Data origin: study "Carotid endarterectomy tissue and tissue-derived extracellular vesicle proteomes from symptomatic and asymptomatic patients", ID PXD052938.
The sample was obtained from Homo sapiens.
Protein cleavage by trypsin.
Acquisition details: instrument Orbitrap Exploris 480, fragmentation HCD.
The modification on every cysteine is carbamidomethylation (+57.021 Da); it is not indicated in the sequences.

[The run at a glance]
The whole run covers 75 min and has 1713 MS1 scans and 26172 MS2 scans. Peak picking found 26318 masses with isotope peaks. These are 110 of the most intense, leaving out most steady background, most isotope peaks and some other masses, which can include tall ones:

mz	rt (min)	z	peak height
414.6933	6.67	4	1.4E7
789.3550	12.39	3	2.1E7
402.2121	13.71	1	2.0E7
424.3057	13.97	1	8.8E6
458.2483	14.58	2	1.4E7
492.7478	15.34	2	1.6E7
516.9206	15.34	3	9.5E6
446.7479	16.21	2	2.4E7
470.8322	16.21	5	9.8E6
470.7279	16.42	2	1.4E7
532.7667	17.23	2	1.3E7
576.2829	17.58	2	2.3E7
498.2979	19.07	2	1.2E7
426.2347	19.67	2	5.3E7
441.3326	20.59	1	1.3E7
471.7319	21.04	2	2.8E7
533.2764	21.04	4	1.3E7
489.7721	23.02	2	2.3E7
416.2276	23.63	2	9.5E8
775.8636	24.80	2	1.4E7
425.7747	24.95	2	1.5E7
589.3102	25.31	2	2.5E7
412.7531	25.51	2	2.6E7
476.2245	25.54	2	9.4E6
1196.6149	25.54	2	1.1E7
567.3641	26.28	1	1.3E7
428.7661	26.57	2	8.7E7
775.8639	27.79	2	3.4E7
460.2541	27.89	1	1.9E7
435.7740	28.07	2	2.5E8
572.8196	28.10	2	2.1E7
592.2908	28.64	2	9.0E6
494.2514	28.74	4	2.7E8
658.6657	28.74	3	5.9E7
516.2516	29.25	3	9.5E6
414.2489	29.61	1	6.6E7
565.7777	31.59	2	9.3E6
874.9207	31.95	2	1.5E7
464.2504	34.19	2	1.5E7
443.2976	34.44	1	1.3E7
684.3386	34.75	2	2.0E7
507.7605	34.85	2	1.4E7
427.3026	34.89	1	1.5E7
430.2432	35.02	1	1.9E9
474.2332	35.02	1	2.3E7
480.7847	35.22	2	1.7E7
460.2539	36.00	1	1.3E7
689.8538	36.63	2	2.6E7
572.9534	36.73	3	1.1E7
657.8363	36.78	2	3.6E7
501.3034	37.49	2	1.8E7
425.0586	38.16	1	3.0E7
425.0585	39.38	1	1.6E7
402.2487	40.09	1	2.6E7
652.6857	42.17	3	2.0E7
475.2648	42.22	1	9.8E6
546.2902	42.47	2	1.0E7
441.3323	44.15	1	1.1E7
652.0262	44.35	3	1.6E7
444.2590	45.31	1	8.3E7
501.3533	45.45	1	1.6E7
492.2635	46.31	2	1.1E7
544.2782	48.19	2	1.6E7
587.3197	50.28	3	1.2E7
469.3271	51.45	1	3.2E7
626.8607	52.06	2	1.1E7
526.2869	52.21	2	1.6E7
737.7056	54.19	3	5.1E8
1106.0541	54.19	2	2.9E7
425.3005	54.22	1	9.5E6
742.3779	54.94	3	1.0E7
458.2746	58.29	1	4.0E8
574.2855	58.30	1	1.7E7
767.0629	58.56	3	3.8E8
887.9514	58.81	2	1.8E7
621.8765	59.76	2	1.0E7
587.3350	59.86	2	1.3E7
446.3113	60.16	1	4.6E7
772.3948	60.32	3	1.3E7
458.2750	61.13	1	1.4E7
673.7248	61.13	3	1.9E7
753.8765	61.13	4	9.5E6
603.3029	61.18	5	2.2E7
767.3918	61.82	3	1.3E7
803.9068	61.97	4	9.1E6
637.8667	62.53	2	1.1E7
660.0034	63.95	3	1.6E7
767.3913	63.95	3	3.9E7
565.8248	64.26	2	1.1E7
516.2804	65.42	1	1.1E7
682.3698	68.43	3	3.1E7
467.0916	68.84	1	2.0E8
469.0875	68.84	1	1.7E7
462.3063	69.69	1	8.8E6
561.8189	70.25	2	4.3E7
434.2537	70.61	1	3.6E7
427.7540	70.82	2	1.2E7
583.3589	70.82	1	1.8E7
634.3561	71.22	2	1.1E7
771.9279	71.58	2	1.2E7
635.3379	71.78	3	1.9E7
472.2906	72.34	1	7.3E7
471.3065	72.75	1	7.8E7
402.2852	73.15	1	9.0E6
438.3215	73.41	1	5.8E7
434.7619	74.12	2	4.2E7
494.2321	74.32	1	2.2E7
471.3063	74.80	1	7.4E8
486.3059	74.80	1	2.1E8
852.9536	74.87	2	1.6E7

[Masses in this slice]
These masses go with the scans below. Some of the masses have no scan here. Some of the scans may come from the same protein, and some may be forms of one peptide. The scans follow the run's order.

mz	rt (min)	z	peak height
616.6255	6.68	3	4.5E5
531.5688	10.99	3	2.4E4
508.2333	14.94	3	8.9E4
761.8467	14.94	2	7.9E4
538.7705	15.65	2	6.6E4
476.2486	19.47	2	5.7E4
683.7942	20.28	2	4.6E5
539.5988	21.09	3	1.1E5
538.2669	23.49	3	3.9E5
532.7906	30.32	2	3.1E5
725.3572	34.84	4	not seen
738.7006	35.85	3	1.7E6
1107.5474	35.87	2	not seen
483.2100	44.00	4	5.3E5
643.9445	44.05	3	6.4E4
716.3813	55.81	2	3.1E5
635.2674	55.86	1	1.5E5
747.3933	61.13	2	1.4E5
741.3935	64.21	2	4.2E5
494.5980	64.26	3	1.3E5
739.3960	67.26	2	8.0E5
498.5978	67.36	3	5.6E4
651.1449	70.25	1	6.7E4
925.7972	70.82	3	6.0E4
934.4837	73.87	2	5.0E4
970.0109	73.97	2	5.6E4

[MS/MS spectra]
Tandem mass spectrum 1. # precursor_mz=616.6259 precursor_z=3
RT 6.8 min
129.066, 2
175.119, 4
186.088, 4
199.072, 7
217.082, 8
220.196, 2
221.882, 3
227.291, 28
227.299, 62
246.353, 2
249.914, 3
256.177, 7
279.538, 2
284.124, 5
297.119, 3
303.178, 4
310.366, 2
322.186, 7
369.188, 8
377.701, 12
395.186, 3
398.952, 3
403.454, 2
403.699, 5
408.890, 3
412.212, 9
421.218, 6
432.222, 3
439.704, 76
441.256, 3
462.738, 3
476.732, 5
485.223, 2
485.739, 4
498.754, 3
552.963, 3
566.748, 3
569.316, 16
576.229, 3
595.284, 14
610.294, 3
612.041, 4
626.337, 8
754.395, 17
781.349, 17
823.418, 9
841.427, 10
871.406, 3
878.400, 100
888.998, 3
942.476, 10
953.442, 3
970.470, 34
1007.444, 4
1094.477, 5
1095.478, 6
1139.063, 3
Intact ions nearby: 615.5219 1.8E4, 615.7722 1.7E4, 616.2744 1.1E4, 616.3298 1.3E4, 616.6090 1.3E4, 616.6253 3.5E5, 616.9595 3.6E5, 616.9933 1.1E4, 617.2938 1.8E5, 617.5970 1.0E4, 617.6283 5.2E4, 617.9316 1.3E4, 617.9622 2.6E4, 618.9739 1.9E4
Sequence: VRQGQGQSEPGEYEQR
Posterior probability: 99%
From: Cell surface glycoprotein MUC18 (MCAM, P43121)
Identified fragments: 175.119 -> y1+, 303.178 -> y2+, 432.222 -> y3+, 595.284 -> y4+, 781.349 -> y6+, 878.400 -> y7+, 439.704 -> y7++, 1007.444 -> y8+, 1094.477 -> y9+, 256.177 -> b2+, 441.256 -> b4+, 569.316 -> b5+, 626.337 -> b6+, 754.395 -> b7+, 377.701 -> b7++, 841.427 -> b8+, 421.218 -> b8++, 970.470 -> b9+, 485.739 -> b9++, 369.188 -> b7-NH3++, 823.418 -> b8-H2O+, 412.212 -> b8-H2O++, 953.442 -> b9-NH3+, 476.732 -> b9-H2O++, 942.476 -> a9+, 186.088 -> internal-QG, 199.072 -> internal-SE-H2O, 217.082 -> internal-SE, 284.124 -> internal-EPG, 576.229 -> internal-PGEYE, 1095.478 -> y9+ 13C

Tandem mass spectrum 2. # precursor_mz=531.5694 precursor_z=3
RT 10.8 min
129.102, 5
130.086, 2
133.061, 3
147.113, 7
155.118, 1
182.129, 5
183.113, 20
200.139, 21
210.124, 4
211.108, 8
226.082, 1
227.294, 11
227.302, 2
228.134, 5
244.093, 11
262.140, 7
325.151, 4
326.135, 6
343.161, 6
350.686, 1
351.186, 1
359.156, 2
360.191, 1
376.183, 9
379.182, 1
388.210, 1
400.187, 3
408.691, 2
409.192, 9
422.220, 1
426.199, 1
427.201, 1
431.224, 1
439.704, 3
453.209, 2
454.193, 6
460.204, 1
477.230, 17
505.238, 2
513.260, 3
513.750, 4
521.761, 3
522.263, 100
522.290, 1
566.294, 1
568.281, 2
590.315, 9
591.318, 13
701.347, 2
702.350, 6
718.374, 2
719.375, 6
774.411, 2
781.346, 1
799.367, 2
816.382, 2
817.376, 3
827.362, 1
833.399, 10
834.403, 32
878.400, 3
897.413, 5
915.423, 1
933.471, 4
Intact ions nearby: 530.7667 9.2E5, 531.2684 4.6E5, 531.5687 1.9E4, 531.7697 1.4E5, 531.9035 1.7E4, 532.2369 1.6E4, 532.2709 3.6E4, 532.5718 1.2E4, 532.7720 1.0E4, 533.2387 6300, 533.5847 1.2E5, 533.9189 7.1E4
Relative to scan 1, this peptide measures about 255.17 Da lighter. Shared peaks include scan 1's y6+, y7+ and y7++.
Sequence: QGQGQSEPGEYEQR
Posterior probability: 60%
From: Cell surface glycoprotein MUC18 (MCAM, P43121), if the peptide is right
Identified fragments: 781.346 -> y6+, 878.400 -> y7+, 439.704 -> y7++
Further peaks fit a co-eluting peptide: QVDQLTNDK (2+, m/z 530.77): 147.113 -> y1+, 228.134 -> b2+, 262.140 -> y2+, 343.161 -> b3+, 376.183 -> y3+, 477.230 -> y4+, 590.315 -> y5+, 718.374 -> y6+, 833.399 -> y7+

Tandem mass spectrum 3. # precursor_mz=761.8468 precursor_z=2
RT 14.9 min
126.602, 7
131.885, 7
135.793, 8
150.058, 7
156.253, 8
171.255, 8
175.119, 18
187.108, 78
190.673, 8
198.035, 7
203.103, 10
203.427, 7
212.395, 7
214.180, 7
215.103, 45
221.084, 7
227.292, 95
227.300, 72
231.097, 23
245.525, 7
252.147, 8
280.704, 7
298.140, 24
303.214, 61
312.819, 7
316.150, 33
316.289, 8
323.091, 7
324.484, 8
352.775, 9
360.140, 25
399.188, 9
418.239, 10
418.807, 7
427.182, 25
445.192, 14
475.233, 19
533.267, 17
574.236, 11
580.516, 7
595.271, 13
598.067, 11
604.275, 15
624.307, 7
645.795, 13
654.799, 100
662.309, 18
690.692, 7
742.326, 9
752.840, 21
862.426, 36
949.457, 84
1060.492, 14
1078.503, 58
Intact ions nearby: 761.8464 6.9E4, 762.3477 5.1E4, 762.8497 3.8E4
Sequence: DVTEESVTEDDKR
Posterior probability: 99%
From: Overexpressed in colon carcinoma 1 protein (OCC1, Q8TAD7)
Identified fragments: 175.119 -> y1+, 303.214 -> y2+, 418.239 -> y3+, 533.267 -> y4+, 662.309 -> y5+, 862.426 -> y7+, 949.457 -> y8+, 475.233 -> y8++, 1078.503 -> y9+, 604.275 -> y10++, 654.799 -> y11++, 215.103 -> b2+, 316.150 -> b3+, 445.192 -> b4+, 574.236 -> b5+, 1060.492 -> y9-H2O+, 595.271 -> y10-H2O++, 645.795 -> y11-H2O++, 298.140 -> b3-H2O+, 427.182 -> b4-H2O+, 742.326 -> b7-H2O+, 187.108 -> a2+, 752.840 -> precursor-H2O++, 203.103 -> internal-TE-CO, 231.097 -> internal-TE, 360.140 -> internal-TEE

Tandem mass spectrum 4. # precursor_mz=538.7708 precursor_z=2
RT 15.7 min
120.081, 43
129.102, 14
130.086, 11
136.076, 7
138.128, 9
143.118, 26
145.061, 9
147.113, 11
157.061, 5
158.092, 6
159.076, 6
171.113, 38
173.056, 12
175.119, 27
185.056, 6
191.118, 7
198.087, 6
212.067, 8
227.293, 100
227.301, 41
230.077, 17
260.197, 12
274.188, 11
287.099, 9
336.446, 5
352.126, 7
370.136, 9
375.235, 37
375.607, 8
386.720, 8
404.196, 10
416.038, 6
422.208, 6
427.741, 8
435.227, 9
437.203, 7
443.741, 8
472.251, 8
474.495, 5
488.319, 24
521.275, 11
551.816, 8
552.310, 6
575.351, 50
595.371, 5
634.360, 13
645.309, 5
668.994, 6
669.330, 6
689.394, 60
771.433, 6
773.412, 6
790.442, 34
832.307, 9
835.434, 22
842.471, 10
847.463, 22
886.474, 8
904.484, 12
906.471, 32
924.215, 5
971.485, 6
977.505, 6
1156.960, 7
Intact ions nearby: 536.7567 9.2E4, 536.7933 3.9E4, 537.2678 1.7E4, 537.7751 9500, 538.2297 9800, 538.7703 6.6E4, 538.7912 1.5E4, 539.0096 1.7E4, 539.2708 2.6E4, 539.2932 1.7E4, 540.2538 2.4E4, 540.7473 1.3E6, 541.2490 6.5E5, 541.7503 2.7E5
Sequence: DGGGTNSITVR
Posterior probability: 99%
From: Multidrug resistance-associated protein 1 (ABCC1, P33527)
Identified fragments: 175.119 -> y1+, 274.188 -> y2+, 375.235 -> y3+, 488.319 -> y4+, 575.351 -> y5+, 689.394 -> y6+, 790.442 -> y7+, 847.463 -> y8+, 904.484 -> y9+, 173.056 -> b2+, 230.077 -> b3+, 287.099 -> b4+, 158.092 -> y1-NH3+, 773.412 -> y7-NH3+, 386.720 -> y7-H2O++, 886.474 -> y9-H2O+, 443.741 -> y9-H2O++, 472.251 -> y10-H2O++, 212.067 -> b3-H2O+, 370.136 -> b5-H2O+, 145.061 -> a2+, 159.076 -> internal-GT
Further peaks fit a co-eluting peptide: VAASNIVQM[Oxidation]K (2+, m/z 538.79): 147.113 -> y1+, 171.113 -> b2+, 422.208 -> y3+, 521.275 -> y4+, 634.360 -> y5+, 835.434 -> y7+, 906.471 -> y8+, 977.505 -> y9+

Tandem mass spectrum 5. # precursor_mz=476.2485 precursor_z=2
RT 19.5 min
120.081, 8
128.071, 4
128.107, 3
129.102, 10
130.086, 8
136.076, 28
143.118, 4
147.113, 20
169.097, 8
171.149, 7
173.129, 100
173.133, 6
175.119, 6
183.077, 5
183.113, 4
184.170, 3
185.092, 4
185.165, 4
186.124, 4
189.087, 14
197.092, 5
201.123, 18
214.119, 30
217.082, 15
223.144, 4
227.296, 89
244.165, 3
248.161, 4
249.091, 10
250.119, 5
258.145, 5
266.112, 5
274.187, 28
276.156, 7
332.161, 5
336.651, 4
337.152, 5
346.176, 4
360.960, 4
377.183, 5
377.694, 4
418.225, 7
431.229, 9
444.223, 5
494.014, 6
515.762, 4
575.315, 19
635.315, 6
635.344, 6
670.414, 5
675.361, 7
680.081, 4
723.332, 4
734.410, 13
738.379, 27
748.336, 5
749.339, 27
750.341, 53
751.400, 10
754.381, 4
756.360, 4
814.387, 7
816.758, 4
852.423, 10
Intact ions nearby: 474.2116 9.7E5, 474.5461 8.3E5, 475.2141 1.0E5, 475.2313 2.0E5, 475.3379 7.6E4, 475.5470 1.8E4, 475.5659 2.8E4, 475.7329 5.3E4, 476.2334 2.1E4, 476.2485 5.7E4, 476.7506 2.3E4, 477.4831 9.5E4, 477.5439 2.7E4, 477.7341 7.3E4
Sequence: VNYVSDVR
Posterior probability: 98%
From: Cell surface glycoprotein MUC18 (MCAM, P43121)
Identified fragments: 175.119 -> y1+, 274.187 -> y2+, 575.315 -> y5+, 738.379 -> y6+, 852.423 -> y7+, 214.119 -> b2+, 377.183 -> b3+, 197.092 -> b2-NH3+, 186.124 -> a2+, 136.076 -> Y immonium

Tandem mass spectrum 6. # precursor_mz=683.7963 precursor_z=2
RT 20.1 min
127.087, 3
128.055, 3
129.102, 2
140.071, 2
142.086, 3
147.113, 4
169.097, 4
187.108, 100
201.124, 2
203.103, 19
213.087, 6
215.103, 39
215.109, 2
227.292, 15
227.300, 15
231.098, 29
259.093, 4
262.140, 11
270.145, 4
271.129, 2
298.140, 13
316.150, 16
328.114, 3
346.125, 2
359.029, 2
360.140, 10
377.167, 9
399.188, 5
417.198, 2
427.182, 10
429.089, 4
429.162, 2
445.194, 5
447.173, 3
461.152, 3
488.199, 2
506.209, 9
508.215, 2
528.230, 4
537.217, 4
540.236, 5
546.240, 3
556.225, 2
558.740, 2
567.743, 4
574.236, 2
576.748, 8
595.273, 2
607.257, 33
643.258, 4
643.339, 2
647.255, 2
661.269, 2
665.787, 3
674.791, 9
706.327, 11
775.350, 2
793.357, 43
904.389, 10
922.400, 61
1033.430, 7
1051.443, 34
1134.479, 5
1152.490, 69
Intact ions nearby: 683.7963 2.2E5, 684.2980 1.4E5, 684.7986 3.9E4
Compared with scan 3, the neutral mass is about 156.10 Da lighter. Recurring here: that scan's b2+, b3+, b4+ and b5+. Shifted by that mass: scan 3's y2+ to 147.113 (y1+ here), y3+ to 262.140 (y2+ here), y4+ to 377.167 (y3+ here), y5+ to 506.209 (y4+ here), y7+ to 706.327 (y6+ here).
Sequence: DVTEESVTEDDK
Posterior probability: 99%
From: Overexpressed in colon carcinoma 1 protein (OCC1, Q8TAD7)
Identified fragments: 147.113 -> y1+, 262.140 -> y2+, 377.167 -> y3+, 506.209 -> y4+, 607.257 -> y5+, 706.327 -> y6+, 793.357 -> y7+, 922.400 -> y8+, 1051.443 -> y9+, 1152.490 -> y10+, 576.748 -> y10++, 215.103 -> b2+, 316.150 -> b3+, 445.194 -> b4+, 574.236 -> b5+, 661.269 -> b6+, 129.102 -> y1-H2O+, 360.140 -> y3-NH3+, 488.199 -> y4-H2O+, 775.350 -> y7-H2O+, 904.389 -> y8-H2O+, 1033.430 -> y9-H2O+, 1134.479 -> y10-H2O+, 567.743 -> y10-H2O++, 298.140 -> b3-H2O+, 427.182 -> b4-H2O+, 556.225 -> b5-H2O+, 643.258 -> b6-H2O+, 187.108 -> a2+, 417.198 -> a4+, 546.240 -> a5+, 674.791 -> precursor-H2O++, 201.124 -> internal-VT, 203.103 -> internal-TE-CO, 213.087 -> internal-TE-H2O, 231.098 -> internal-TE, 259.093 -> internal-EE, 328.114 -> internal-EES-H2O, 346.125 -> internal-EES, 447.173 -> internal-TEES, 461.152 -> internal-TEDD

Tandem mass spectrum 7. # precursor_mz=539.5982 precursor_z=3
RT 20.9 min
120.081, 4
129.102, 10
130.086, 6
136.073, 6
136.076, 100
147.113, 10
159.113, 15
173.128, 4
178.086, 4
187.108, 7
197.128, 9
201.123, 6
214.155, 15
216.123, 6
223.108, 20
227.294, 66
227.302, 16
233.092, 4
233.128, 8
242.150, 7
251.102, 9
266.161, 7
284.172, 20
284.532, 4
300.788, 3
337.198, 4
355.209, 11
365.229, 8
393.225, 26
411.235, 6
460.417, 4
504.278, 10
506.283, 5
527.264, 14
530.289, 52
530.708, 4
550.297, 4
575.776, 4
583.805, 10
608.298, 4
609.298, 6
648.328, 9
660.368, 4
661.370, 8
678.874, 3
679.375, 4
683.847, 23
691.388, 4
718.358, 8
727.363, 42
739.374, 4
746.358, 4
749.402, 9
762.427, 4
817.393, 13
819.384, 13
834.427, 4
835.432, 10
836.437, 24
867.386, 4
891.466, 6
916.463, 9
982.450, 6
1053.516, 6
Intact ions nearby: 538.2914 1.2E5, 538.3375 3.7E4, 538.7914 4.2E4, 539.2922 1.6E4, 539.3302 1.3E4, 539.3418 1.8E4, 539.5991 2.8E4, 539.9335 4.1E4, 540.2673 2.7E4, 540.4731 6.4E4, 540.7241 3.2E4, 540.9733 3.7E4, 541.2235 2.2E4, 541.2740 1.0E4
Sequence: YSAELHVAHW[Trp->Kynurenin]NSAK
Posterior probability: 85%
From: Carbonic anhydrase 1 (CA1, P00915)
Identified fragments: 147.113 -> y1+, 609.298 -> y5+, 746.358 -> y6+, 817.393 -> y7+, 916.463 -> y8+, 1053.516 -> y9+, 527.264 -> y9++, 583.805 -> y10++, 648.328 -> y11++, 683.847 -> y12++, 727.363 -> y13++, 251.102 -> b2+, 129.102 -> y1-H2O+, 130.086 -> y1-NH3+, 201.123 -> y2-NH3+, 718.358 -> y13-H2O++, 233.092 -> b2-H2O+, 223.108 -> a2+, 136.076 -> Y immonium

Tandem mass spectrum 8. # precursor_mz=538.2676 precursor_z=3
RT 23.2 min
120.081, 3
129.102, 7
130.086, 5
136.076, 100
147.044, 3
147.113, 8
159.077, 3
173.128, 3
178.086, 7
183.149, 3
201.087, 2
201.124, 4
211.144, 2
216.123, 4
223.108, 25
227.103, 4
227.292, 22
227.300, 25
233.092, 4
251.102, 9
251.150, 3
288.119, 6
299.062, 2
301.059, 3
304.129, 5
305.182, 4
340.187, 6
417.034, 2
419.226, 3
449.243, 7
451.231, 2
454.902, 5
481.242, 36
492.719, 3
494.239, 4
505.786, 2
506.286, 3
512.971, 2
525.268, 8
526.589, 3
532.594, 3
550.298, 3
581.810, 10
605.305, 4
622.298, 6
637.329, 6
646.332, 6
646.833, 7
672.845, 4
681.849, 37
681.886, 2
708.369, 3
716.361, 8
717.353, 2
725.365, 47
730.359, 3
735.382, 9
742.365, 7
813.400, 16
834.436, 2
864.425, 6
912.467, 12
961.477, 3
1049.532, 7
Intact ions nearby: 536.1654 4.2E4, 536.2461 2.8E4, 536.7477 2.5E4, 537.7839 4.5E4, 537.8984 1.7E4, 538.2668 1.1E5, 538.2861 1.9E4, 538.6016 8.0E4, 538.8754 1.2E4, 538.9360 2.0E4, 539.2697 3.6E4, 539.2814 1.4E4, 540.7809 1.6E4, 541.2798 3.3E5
Compared with scan 7, this peptide measures about 3.99 Da lighter. The peaks in common include scan 7's b2+ and y1+. Moved by the same mass: scan 7's y5+ to 605.305, y6+ to 742.365, y7+ to 813.400, y8+ to 912.467, y9+ to 1049.532.
Sequence: YSAELHVAHWNSAK
Posterior probability: 99%
From: Carbonic anhydrase 1 (CA1, P00915)
Identified fragments: 147.113 -> y1+, 305.182 -> y3+, 419.226 -> y4+, 605.305 -> y5+, 742.365 -> y6+, 813.400 -> y7+, 912.467 -> y8+, 1049.532 -> y9+, 525.268 -> y9++, 581.810 -> y10++, 646.332 -> y11++, 681.849 -> y12++, 454.902 -> y12+++, 725.365 -> y13++, 251.102 -> b2+, 129.102 -> y1-H2O+, 130.086 -> y1-NH3+, 201.124 -> y2-NH3+, 637.329 -> y11-H2O++, 672.845 -> y12-H2O++, 716.361 -> y13-H2O++, 233.092 -> b2-H2O+, 304.129 -> b3-H2O+, 223.108 -> a2+, 532.594 -> precursor-NH3+++, 159.077 -> internal-SA, 201.087 -> internal-AE, 251.150 -> internal-LH, 288.119 -> internal-SAE, 451.231 -> internal-AELH, 136.076 -> Y immonium, 646.833 -> y11++ 13C
Further peaks fit a co-eluting peptide: IPEIQATM[Oxidation]R (2+, m/z 537.78): 211.144 -> b2+, 340.187 -> b3+, 494.239 -> y4+, 622.298 -> y5+, 735.382 -> y6+, 864.425 -> y7+, 961.477 -> y8+

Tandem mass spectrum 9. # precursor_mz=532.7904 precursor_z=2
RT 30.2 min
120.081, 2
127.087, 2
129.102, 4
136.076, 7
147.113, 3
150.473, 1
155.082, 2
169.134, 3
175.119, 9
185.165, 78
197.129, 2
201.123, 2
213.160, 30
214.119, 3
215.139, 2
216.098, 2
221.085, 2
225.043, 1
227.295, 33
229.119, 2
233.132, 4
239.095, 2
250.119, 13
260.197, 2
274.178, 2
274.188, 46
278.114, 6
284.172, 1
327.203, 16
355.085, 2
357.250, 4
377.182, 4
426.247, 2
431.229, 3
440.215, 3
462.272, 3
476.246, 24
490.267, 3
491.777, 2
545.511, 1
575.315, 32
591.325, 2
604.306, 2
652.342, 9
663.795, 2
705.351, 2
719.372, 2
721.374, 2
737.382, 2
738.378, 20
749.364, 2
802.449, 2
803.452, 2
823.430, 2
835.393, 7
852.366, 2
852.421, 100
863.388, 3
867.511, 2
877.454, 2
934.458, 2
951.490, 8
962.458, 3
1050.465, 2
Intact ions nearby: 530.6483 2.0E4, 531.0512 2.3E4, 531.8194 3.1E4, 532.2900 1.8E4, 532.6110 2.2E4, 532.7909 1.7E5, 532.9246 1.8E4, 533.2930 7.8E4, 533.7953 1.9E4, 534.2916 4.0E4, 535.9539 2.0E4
Relative to scan 5, this peptide measures about 113.08 Da heavier. Recurring here: scan 5's y1+, y2+, y5+, y6+ and y7+. Moved by the same mass: scan 5's b2+ to 327.203 (b3+ here), b3+ to 490.267 (b4+ here).
Sequence: LVNYVSDVR
Posterior probability: 99%
From: Cell surface glycoprotein MUC18 (MCAM, P43121)
Identified fragments: 175.119 -> y1+, 274.188 -> y2+, 476.246 -> y4+, 575.315 -> y5+, 738.378 -> y6+, 852.421 -> y7+, 951.490 -> y8+, 213.160 -> b2+, 327.203 -> b3+, 490.267 -> b4+, 835.393 -> y7-NH3+, 934.458 -> y8-NH3+, 185.165 -> a2+, 462.272 -> a4+, 214.119 -> internal-VN, 250.119 -> internal-NY-CO, 278.114 -> internal-NY, 377.182 -> internal-VNY, 136.076 -> Y immonium

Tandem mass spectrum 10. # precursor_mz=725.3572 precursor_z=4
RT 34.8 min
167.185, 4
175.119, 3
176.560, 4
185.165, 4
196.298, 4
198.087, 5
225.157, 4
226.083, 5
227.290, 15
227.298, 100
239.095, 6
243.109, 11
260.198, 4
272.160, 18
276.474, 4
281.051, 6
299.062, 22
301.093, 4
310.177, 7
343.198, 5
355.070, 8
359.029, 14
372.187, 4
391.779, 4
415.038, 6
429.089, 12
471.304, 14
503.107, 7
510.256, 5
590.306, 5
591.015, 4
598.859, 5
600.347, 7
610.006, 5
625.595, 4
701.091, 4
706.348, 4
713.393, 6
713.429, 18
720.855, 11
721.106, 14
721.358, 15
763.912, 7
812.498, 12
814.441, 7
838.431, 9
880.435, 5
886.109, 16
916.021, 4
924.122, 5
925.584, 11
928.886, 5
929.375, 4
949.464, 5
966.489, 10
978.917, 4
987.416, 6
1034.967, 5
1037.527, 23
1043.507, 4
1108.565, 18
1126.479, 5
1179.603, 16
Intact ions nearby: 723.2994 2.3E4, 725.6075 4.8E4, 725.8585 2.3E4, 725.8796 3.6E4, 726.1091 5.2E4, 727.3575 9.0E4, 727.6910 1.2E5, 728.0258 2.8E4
Sequence: QNPSTREAEEETTNDN[Deamidated]GVLVLEPARK
Posterior probability: 80%
From: Cell surface glycoprotein MUC18 (MCAM, P43121), if the peptide is right
Identified fragments: 471.304 -> y4+, 600.347 -> y5+, 713.429 -> y6+, 812.498 -> y7+, 925.584 -> y8+, 598.859 -> y11++, 713.393 -> y13++, 763.912 -> y14++, 814.441 -> y15++, 886.109 -> y24+++, 924.122 -> y25+++, 243.109 -> b2+, 987.416 -> b18++, 226.083 -> b2-NH3+, 928.886 -> b17-H2O++, 929.375 -> b17-NH3++, 1034.967 -> b19-H2O++, 720.855 -> precursor-H2O++++, 721.106 -> precursor-NH3++++, 721.358 -> precursor-NH3++++ 13C

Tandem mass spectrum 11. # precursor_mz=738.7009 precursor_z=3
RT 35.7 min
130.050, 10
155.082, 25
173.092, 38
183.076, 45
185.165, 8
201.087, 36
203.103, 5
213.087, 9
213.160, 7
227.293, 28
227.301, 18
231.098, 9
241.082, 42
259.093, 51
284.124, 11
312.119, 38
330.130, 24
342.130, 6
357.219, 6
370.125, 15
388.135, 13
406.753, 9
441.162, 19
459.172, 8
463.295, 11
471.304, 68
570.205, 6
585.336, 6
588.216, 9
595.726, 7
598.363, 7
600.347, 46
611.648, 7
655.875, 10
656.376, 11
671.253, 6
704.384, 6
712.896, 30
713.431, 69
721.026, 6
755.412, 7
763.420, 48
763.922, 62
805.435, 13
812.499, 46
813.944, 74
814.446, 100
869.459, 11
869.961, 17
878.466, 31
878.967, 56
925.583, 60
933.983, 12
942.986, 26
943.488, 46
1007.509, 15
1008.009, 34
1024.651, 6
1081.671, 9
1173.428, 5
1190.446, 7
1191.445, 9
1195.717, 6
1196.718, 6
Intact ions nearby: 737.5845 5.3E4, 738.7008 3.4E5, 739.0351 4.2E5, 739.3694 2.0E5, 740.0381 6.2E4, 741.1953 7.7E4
Sequence: EAEEETTNDNGVLVLEPARK
Posterior probability: 99%
From: Cell surface glycoprotein MUC18 (MCAM, P43121)
Identified fragments: 471.304 -> y4+, 600.347 -> y5+, 713.431 -> y6+, 357.219 -> y6++, 812.499 -> y7+, 406.753 -> y7++, 925.583 -> y8+, 463.295 -> y8++, 1024.651 -> y9+, 1081.671 -> y10+, 1195.717 -> y11+, 598.363 -> y11++, 655.875 -> y12++, 712.896 -> y13++, 763.420 -> y14++, 813.944 -> y15++, 878.466 -> y16++, 942.986 -> y17++, 1007.509 -> y18++, 201.087 -> b2+, 330.130 -> b3+, 459.172 -> b4+, 588.216 -> b5+, 1190.446 -> b11+, 704.384 -> y13-NH3++, 805.435 -> y15-NH3++, 869.459 -> y16-H2O++, 869.961 -> y16-NH3++, 933.983 -> y17-H2O++, 183.076 -> b2-H2O+, 312.119 -> b3-H2O+, 441.162 -> b4-H2O+, 570.205 -> b5-H2O+, 671.253 -> b6-H2O+, 1173.428 -> b11-NH3+, 173.092 -> a2+, 185.165 -> internal-VL-CO, 203.103 -> internal-TT, 213.087 -> internal-ET-H2O, 213.160 -> internal-VL, 231.098 -> internal-ET, 241.082 -> internal-EE-H2O, 259.093 -> internal-EE, 370.125 -> internal-EEE-H2O, 388.135 -> internal-EEE, 656.376 -> y12++ 13C, 763.922 -> y14++ 13C, 814.446 -> y15++ 13C, 878.967 -> y16++ 13C, 943.488 -> y17++ 13C, 1008.009 -> y18++ 13C, 1191.445 -> b11+ 13C, 1196.718 -> y11+ 13C

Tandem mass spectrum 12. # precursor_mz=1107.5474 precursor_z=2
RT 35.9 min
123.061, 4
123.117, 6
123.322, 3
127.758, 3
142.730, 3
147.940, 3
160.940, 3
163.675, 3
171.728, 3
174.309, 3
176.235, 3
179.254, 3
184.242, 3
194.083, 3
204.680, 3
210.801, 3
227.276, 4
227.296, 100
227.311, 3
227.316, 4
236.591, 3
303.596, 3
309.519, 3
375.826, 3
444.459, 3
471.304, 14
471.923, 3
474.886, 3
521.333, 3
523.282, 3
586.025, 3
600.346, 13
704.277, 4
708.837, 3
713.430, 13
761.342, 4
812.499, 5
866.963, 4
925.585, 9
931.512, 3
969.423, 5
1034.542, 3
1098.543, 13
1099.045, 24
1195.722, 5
The same neutral mass as scan 11, at another charge and at about the same time. The peaks in common include that scan's y4+, y5+, y6+, y7+, y8+ and y11+.
Sequence: EAEEETTNDNGVLVLEPARK
Posterior probability: 90%
From: Cell surface glycoprotein MUC18 (MCAM, P43121)
Identified fragments: 471.304 -> y4+, 600.346 -> y5+, 713.430 -> y6+, 812.499 -> y7+, 925.585 -> y8+, 1195.722 -> y11+, 1098.543 -> precursor-H2O++, 1099.045 -> precursor-NH3++

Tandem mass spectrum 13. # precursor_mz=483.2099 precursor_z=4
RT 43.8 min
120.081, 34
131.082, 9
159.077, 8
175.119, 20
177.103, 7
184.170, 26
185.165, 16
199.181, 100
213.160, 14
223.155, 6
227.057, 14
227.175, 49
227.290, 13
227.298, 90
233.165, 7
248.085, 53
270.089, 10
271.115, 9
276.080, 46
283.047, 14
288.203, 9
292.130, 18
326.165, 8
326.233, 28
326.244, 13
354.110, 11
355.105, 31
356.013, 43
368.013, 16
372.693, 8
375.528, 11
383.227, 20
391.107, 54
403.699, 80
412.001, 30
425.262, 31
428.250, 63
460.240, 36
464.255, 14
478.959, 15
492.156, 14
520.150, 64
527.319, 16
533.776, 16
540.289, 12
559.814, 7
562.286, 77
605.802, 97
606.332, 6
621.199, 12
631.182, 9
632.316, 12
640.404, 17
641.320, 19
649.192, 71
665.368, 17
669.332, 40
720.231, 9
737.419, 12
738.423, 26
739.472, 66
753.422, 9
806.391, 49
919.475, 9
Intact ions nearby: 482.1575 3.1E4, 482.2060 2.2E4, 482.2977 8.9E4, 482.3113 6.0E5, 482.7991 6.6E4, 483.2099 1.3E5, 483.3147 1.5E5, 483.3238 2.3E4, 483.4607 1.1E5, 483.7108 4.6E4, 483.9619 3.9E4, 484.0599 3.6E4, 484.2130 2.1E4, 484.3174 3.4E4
Sequence: DSCQGDSGGPLVCGDHLR
Posterior probability: 90%
From: Kallikrein-6 (KLK6, Q92876)
Identified fragments: 175.119 -> y1+, 288.203 -> y2+, 425.262 -> y3+, 540.289 -> y4+, 533.776 -> y9++, 562.286 -> y10++

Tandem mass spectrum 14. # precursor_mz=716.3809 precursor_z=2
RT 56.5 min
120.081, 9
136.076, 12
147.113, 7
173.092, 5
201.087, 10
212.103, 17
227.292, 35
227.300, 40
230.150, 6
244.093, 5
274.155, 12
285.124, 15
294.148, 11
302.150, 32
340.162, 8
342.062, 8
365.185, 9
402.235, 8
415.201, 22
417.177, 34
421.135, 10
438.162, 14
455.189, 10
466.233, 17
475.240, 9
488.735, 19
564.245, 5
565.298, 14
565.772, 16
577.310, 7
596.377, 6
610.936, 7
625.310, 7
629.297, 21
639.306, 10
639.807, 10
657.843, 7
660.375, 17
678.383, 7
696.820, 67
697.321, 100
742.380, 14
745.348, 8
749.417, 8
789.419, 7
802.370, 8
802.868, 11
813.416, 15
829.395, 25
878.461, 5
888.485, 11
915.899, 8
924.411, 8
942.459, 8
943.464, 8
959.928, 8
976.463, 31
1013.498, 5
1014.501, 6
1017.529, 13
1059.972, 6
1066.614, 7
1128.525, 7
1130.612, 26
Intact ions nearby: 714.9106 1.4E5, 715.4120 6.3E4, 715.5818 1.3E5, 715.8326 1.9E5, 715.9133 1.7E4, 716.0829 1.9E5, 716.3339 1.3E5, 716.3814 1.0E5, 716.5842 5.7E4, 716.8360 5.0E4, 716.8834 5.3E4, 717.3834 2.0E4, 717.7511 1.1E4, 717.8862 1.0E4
Sequence: VW[Oxidation]LEVEPVGM[Oxidation]LK
Posterior probability: 35%
From: Cell surface glycoprotein MUC18 (MCAM, P43121), if the peptide is right
Identified fragments: 147.113 -> y1+, 660.375 -> y6+, 789.419 -> y7+, 888.485 -> y8+, 1017.529 -> y9+, 1130.612 -> y10+, 302.150 -> b2+, 596.377 -> y6-CH4SO+, 1066.614 -> y10-CH4SO+, 657.843 -> y11-H2O++, 274.155 -> a2+

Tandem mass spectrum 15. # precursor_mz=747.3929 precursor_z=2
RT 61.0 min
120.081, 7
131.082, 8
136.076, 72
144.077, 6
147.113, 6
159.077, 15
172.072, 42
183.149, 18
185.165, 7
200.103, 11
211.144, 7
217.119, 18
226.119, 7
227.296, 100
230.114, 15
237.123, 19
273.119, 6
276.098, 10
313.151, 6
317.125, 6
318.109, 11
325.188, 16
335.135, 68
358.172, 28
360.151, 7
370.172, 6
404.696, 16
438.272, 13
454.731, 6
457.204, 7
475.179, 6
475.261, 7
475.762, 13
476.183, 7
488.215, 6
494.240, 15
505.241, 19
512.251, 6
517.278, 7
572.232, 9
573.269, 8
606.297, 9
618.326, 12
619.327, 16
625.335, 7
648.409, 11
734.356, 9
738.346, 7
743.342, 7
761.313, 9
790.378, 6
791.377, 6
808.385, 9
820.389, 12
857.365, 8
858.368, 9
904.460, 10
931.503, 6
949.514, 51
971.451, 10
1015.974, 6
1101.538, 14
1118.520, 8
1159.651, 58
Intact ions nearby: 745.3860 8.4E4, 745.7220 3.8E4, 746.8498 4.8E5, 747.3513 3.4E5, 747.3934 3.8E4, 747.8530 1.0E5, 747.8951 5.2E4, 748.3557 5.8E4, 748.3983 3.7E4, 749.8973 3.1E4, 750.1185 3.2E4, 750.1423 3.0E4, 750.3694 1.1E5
Sequence: NGYPIPQVIW[Oxidation]YK
Posterior probability: 75%
From: Cell surface glycoprotein MUC18 (MCAM, P43121), if the peptide is right
Identified fragments: 147.113 -> y1+, 512.251 -> y3+, 625.335 -> y4+, 949.514 -> y7+, 475.261 -> y7++, 1159.651 -> y9+, 172.072 -> b2+, 335.135 -> b3+, 494.240 -> y3-H2O+, 317.125 -> b3-H2O+, 318.109 -> b3-NH3+, 144.077 -> a2+, 325.188 -> internal-PQV, 438.272 -> internal-IPQV, 648.409 -> internal-PIPQVI, 136.076 -> Y immonium

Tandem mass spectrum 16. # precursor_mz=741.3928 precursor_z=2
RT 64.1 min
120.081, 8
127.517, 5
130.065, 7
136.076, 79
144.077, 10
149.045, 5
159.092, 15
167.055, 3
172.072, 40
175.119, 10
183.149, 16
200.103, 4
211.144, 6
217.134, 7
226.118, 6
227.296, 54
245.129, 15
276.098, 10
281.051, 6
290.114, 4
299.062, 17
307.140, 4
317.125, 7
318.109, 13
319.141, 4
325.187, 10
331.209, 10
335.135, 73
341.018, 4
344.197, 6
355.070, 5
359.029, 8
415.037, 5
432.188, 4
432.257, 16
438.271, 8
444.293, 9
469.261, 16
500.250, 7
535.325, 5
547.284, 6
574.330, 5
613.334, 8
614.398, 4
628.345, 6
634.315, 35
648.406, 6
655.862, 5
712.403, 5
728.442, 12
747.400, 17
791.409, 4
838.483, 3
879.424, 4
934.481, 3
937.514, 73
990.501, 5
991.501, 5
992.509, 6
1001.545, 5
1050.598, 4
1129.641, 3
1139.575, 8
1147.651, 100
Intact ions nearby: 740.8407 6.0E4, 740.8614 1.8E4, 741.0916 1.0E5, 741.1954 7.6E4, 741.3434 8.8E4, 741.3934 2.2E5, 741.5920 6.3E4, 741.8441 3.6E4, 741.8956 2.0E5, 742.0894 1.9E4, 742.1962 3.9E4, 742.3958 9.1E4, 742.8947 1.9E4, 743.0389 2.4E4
Sequence: NGYPIPQVIW[Trp->Kynurenin]YK
Posterior probability: 90%
From: Cell surface glycoprotein MUC18 (MCAM, P43121)
Identified fragments: 500.250 -> y3+, 613.334 -> y4+, 712.403 -> y5+, 937.514 -> y7+, 469.261 -> y7++, 1050.598 -> y8+, 1147.651 -> y9+, 574.330 -> y9++, 655.862 -> y10++, 172.072 -> b2+, 335.135 -> b3+, 432.188 -> b4+, 317.125 -> b3-H2O+, 318.109 -> b3-NH3+, 144.077 -> a2+, 307.140 -> a3+, 183.149 -> internal-PI-CO, 211.144 -> internal-PI, 226.118 -> internal-PQ, 325.187 -> internal-PQV, 438.271 -> internal-IPQV, 535.325 -> internal-PIPQV, 628.345 -> internal-PQVIW[Trp->Kynurenin], 648.406 -> internal-PIPQVI, 791.409 -> internal-PQVIW[Trp->Kynurenin]Y, 136.076 -> Y immonium, 159.092 -> W immonium

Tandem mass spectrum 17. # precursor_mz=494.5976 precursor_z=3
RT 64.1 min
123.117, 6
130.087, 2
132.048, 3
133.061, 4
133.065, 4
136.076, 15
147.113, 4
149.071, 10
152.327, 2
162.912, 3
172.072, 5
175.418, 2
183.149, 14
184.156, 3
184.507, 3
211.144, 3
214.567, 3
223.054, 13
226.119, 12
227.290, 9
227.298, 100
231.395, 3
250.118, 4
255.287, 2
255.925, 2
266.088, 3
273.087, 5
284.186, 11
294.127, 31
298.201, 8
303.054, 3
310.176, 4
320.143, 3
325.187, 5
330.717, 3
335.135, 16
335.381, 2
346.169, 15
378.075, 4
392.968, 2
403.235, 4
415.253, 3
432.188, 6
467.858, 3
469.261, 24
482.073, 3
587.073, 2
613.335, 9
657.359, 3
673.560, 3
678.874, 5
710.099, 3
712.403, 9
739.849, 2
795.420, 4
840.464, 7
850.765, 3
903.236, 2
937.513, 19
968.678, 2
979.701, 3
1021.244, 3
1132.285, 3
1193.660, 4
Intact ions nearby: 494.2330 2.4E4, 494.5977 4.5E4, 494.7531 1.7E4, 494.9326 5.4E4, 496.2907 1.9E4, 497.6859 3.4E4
Same neutral mass as scan 16, at another charge and at about the same time. The peaks in common include that scan's b2+, b3+, b4+, y4+, y5+, y7+ and y7++.
Sequence: NGYPIPQVIW[Trp->Kynurenin]YK
Posterior probability: 90%
From: Cell surface glycoprotein MUC18 (MCAM, P43121)
Identified fragments: 147.113 -> y1+, 310.176 -> y2+, 613.335 -> y4+, 712.403 -> y5+, 840.464 -> y6+, 937.513 -> y7+, 469.261 -> y7++, 172.072 -> b2+, 335.135 -> b3+, 432.188 -> b4+, 130.087 -> y1-NH3+, 325.187 -> internal-PQV, 403.235 -> internal-VIW[Trp->Kynurenin], 136.076 -> Y immonium

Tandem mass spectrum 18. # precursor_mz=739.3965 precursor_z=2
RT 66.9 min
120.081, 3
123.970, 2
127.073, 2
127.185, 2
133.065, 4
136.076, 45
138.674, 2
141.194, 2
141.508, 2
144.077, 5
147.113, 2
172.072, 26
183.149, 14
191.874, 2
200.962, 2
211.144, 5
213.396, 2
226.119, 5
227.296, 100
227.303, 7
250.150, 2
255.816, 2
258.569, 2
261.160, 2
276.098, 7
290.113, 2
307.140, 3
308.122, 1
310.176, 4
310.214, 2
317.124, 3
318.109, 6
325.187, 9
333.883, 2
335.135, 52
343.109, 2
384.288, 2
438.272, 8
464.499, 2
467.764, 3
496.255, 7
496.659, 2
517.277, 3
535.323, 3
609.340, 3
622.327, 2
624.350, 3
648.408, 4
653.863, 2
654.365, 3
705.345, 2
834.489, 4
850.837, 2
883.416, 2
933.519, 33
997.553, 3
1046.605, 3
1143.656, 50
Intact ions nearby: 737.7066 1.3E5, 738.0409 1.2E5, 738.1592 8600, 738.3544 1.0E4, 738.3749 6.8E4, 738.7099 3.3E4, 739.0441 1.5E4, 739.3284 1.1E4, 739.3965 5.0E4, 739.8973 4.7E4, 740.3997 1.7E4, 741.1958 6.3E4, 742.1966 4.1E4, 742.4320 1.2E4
Relative to scan 17, the neutral mass is about 3.99 Da lighter. The peaks in common include that scan's b2+, b3+, y1+ and y2+. Shifted by that mass: that scan's y4+ to 609.340, y7+ to 933.519.
Sequence: NGYPIPQVIWYK
Posterior probability: 99%
From: Cell surface glycoprotein MUC18 (MCAM, P43121)
Identified fragments: 147.113 -> y1+, 310.176 -> y2+, 496.255 -> y3+, 609.340 -> y4+, 933.519 -> y7+, 1046.605 -> y8+, 1143.656 -> y9+, 653.863 -> y10++, 172.072 -> b2+, 335.135 -> b3+, 317.124 -> b3-H2O+, 318.109 -> b3-NH3+, 144.077 -> a2+, 307.140 -> a3+, 183.149 -> internal-PI-CO, 211.144 -> internal-PI, 226.119 -> internal-PQ, 325.187 -> internal-PQV, 438.272 -> internal-IPQV, 535.323 -> internal-PIPQV, 624.350 -> internal-PQVIW, 648.408 -> internal-PIPQVI, 136.076 -> Y immonium, 654.365 -> y10++ 13C

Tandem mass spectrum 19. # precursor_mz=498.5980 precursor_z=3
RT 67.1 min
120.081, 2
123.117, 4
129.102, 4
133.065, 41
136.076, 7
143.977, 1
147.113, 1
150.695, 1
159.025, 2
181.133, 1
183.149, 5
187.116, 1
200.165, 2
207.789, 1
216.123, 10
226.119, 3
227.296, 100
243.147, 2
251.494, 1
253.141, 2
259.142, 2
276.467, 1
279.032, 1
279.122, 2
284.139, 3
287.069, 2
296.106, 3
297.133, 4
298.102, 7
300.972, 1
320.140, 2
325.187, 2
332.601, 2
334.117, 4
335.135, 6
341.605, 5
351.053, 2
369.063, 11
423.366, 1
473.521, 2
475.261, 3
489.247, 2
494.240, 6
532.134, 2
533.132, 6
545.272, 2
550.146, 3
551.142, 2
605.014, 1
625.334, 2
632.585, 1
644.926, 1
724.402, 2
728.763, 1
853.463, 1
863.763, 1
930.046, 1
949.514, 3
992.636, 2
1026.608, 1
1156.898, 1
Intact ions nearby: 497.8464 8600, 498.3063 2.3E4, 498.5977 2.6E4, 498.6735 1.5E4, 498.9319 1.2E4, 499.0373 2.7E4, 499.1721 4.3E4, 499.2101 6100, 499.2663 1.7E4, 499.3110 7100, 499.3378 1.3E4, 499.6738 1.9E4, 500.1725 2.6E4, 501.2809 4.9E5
Sequence: NGYPIPQVIW[Oxidation]YK
Posterior probability: 40%
From: Cell surface glycoprotein MUC18 (MCAM, P43121), if the peptide is right
Identified fragments: 147.113 -> y1+, 625.334 -> y4+, 724.402 -> y5+, 949.514 -> y7+, 475.261 -> y7++, 335.135 -> b3+, 545.272 -> b5+, 129.102 -> y1-H2O+, 494.240 -> y3-H2O+, 136.076 -> Y immonium

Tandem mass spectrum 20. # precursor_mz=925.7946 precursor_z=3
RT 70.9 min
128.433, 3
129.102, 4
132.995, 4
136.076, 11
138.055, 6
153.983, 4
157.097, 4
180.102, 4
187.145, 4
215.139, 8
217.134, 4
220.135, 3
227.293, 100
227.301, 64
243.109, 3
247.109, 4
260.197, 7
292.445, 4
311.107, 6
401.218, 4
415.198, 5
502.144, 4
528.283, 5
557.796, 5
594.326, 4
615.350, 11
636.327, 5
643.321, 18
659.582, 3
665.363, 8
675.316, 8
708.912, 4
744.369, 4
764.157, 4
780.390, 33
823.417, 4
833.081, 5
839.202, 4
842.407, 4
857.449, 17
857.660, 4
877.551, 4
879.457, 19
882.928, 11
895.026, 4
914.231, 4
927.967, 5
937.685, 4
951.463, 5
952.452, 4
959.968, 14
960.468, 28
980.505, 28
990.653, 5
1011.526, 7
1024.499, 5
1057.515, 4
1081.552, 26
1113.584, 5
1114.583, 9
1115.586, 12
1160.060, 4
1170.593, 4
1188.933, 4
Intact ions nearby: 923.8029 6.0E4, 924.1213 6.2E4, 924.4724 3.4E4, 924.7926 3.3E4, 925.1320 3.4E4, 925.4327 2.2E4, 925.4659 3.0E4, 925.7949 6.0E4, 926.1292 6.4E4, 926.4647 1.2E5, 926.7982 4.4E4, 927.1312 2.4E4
Sequence: ITPFGVNQPGPYIM[Oxidation]YTTVDANGYLK
Posterior probability: 90%
From: T-cell immunomodulatory protein (ITFG1, Q8TB96)
Identified fragments: 260.197 -> y2+, 594.326 -> y5+, 665.363 -> y6+, 780.390 -> y7+, 879.457 -> y8+, 980.505 -> y9+, 1081.552 -> y10+, 882.928 -> y15++, 959.968 -> y17++, 215.139 -> b2+, 615.350 -> b6+, 857.449 -> b8+, 1011.526 -> b10+, 129.102 -> y1-H2O+, 927.967 -> y17-CH4SO++, 187.145 -> a2+, 243.109 -> internal-ANG, 401.218 -> internal-PFGV, 415.198 -> internal-PGPY, 528.283 -> internal-PGPYI, 643.321 -> internal-PFGVNQ, 675.316 -> internal-PGPYIM[Oxidation], 136.076 -> Y immonium, 960.468 -> y17++ 13C

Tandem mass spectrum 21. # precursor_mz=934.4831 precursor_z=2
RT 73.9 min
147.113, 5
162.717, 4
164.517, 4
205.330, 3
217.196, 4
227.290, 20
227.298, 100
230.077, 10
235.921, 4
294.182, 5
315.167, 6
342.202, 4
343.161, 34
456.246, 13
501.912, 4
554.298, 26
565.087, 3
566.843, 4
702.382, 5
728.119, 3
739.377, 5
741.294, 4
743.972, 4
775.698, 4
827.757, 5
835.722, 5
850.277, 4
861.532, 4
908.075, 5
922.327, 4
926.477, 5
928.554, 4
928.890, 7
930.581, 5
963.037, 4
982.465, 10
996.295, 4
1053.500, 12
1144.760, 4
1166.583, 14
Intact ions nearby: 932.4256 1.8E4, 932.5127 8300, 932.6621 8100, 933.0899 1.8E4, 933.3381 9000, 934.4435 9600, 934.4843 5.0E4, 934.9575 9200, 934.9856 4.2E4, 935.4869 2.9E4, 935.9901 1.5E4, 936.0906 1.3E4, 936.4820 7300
Sequence: NDLIVFLADQNAPYFK
Posterior probability: 99%
From: T-cell immunomodulatory protein (ITFG1, Q8TB96)
Identified fragments: 147.113 -> y1+, 294.182 -> y2+, 554.298 -> y4+, 739.377 -> y6+, 982.465 -> y8+, 1053.500 -> y9+, 1166.583 -> y10+, 230.077 -> b2+, 343.161 -> b3+, 456.246 -> b4+, 702.382 -> b6+, 315.167 -> a3+, 342.202 -> internal-DLI

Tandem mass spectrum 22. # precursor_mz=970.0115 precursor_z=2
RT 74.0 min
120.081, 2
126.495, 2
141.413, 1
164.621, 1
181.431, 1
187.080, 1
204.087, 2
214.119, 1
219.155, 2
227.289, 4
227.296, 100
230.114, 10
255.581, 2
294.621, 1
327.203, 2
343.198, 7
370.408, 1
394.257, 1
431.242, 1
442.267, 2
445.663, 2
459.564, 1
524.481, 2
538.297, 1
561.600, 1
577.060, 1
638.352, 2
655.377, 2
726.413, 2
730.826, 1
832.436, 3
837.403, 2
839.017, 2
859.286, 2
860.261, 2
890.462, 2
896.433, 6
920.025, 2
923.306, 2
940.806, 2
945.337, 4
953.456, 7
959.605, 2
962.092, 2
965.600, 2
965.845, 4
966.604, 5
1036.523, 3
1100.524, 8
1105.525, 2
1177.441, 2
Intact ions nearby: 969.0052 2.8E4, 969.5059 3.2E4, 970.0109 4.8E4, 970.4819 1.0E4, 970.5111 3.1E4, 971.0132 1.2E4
Sequence: TQLVNVAIFGPPW[Trp->Kynurenin]M[Oxidation]AFK
Posterior probability: 35%
From: Cell surface glycoprotein MUC18 (MCAM, P43121), if the peptide is right
Identified fragments: 896.433 -> y7+, 953.456 -> y8+, 1100.524 -> y9+, 230.114 -> b2+, 343.198 -> b3+, 442.267 -> b4+, 655.377 -> b6+, 726.413 -> b7+, 832.436 -> y7-CH4SO+, 1036.523 -> y9-CH4SO+, 538.297 -> b5-H2O+, 638.352 -> b6-NH3+, 327.203 -> internal-LVN, 120.081 -> F immonium

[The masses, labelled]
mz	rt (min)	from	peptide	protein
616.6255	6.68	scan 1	VRQGQGQSEPGEYEQR	MCAM
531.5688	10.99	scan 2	QGQGQSEPGEYEQR (uncertain)	MCAM, if the peptide is right
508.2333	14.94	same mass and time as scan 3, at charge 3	DVTEESVTEDDKR	OCC1
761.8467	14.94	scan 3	DVTEESVTEDDKR	OCC1
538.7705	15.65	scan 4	DGGGTNSITVR	ABCC1
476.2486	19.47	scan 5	VNYVSDVR	MCAM
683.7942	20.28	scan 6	DVTEESVTEDDK	OCC1
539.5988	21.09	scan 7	YSAELHVAHW[Trp->Kynurenin]NSAK	CA1
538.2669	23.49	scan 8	YSAELHVAHWNSAK	CA1
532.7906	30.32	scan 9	LVNYVSDVR	MCAM
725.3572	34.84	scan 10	QNPSTREAEEETTNDN[Deamidated]GVLVLEPARK (uncertain)	MCAM, if the peptide is right
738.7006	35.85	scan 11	EAEEETTNDNGVLVLEPARK	MCAM
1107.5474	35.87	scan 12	EAEEETTNDNGVLVLEPARK	MCAM
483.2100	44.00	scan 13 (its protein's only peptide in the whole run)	DSCQGDSGGPLVCGDHLR	KLK6 (rests on one peptide)
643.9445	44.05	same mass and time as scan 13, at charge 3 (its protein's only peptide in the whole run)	DSCQGDSGGPLVCGDHLR	KLK6 (rests on one peptide)
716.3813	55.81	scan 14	VW[Oxidation]LEVEPVGM[Oxidation]LK (only a guess)	MCAM, if the peptide is right
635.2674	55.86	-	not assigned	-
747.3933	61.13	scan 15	NGYPIPQVIW[Oxidation]YK (uncertain)	MCAM, if the peptide is right
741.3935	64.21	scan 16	NGYPIPQVIW[Trp->Kynurenin]YK	MCAM
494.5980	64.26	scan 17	NGYPIPQVIW[Trp->Kynurenin]YK	MCAM
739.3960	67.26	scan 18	NGYPIPQVIWYK	MCAM
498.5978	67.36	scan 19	NGYPIPQVIW[Oxidation]YK (only a guess)	MCAM, if the peptide is right
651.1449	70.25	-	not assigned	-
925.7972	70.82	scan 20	ITPFGVNQPGPYIM[Oxidation]YTTVDANGYLK	ITFG1
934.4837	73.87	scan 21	NDLIVFLADQNAPYFK	ITFG1
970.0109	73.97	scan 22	TQLVNVAIFGPPW[Trp->Kynurenin]M[Oxidation]AFK (only a guess)	MCAM, if the peptide is right

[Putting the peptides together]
- Scans 1, 5, 9, 11, 12, 16, 17 and 18: 5 peptides of Cell surface glycoprotein MUC18 (MCAM, P43121). These scans cover residues 76-91, 165-176, 293-312 and 339-347 of its 646 residues. Scans 2, 10, 14, 15, 19 and 22 may belong here too.
- Scans 3 and 6: 2 peptides of Overexpressed in colon carcinoma 1 protein (OCC1, Q8TAD7). These scans cover residues 23-35 of its 63 residues.
- Scans 20 and 21: 2 peptides of T-cell immunomodulatory protein (ITFG1, Q8TB96). These scans cover residues 71-86 and 457-481 of its 612 residues.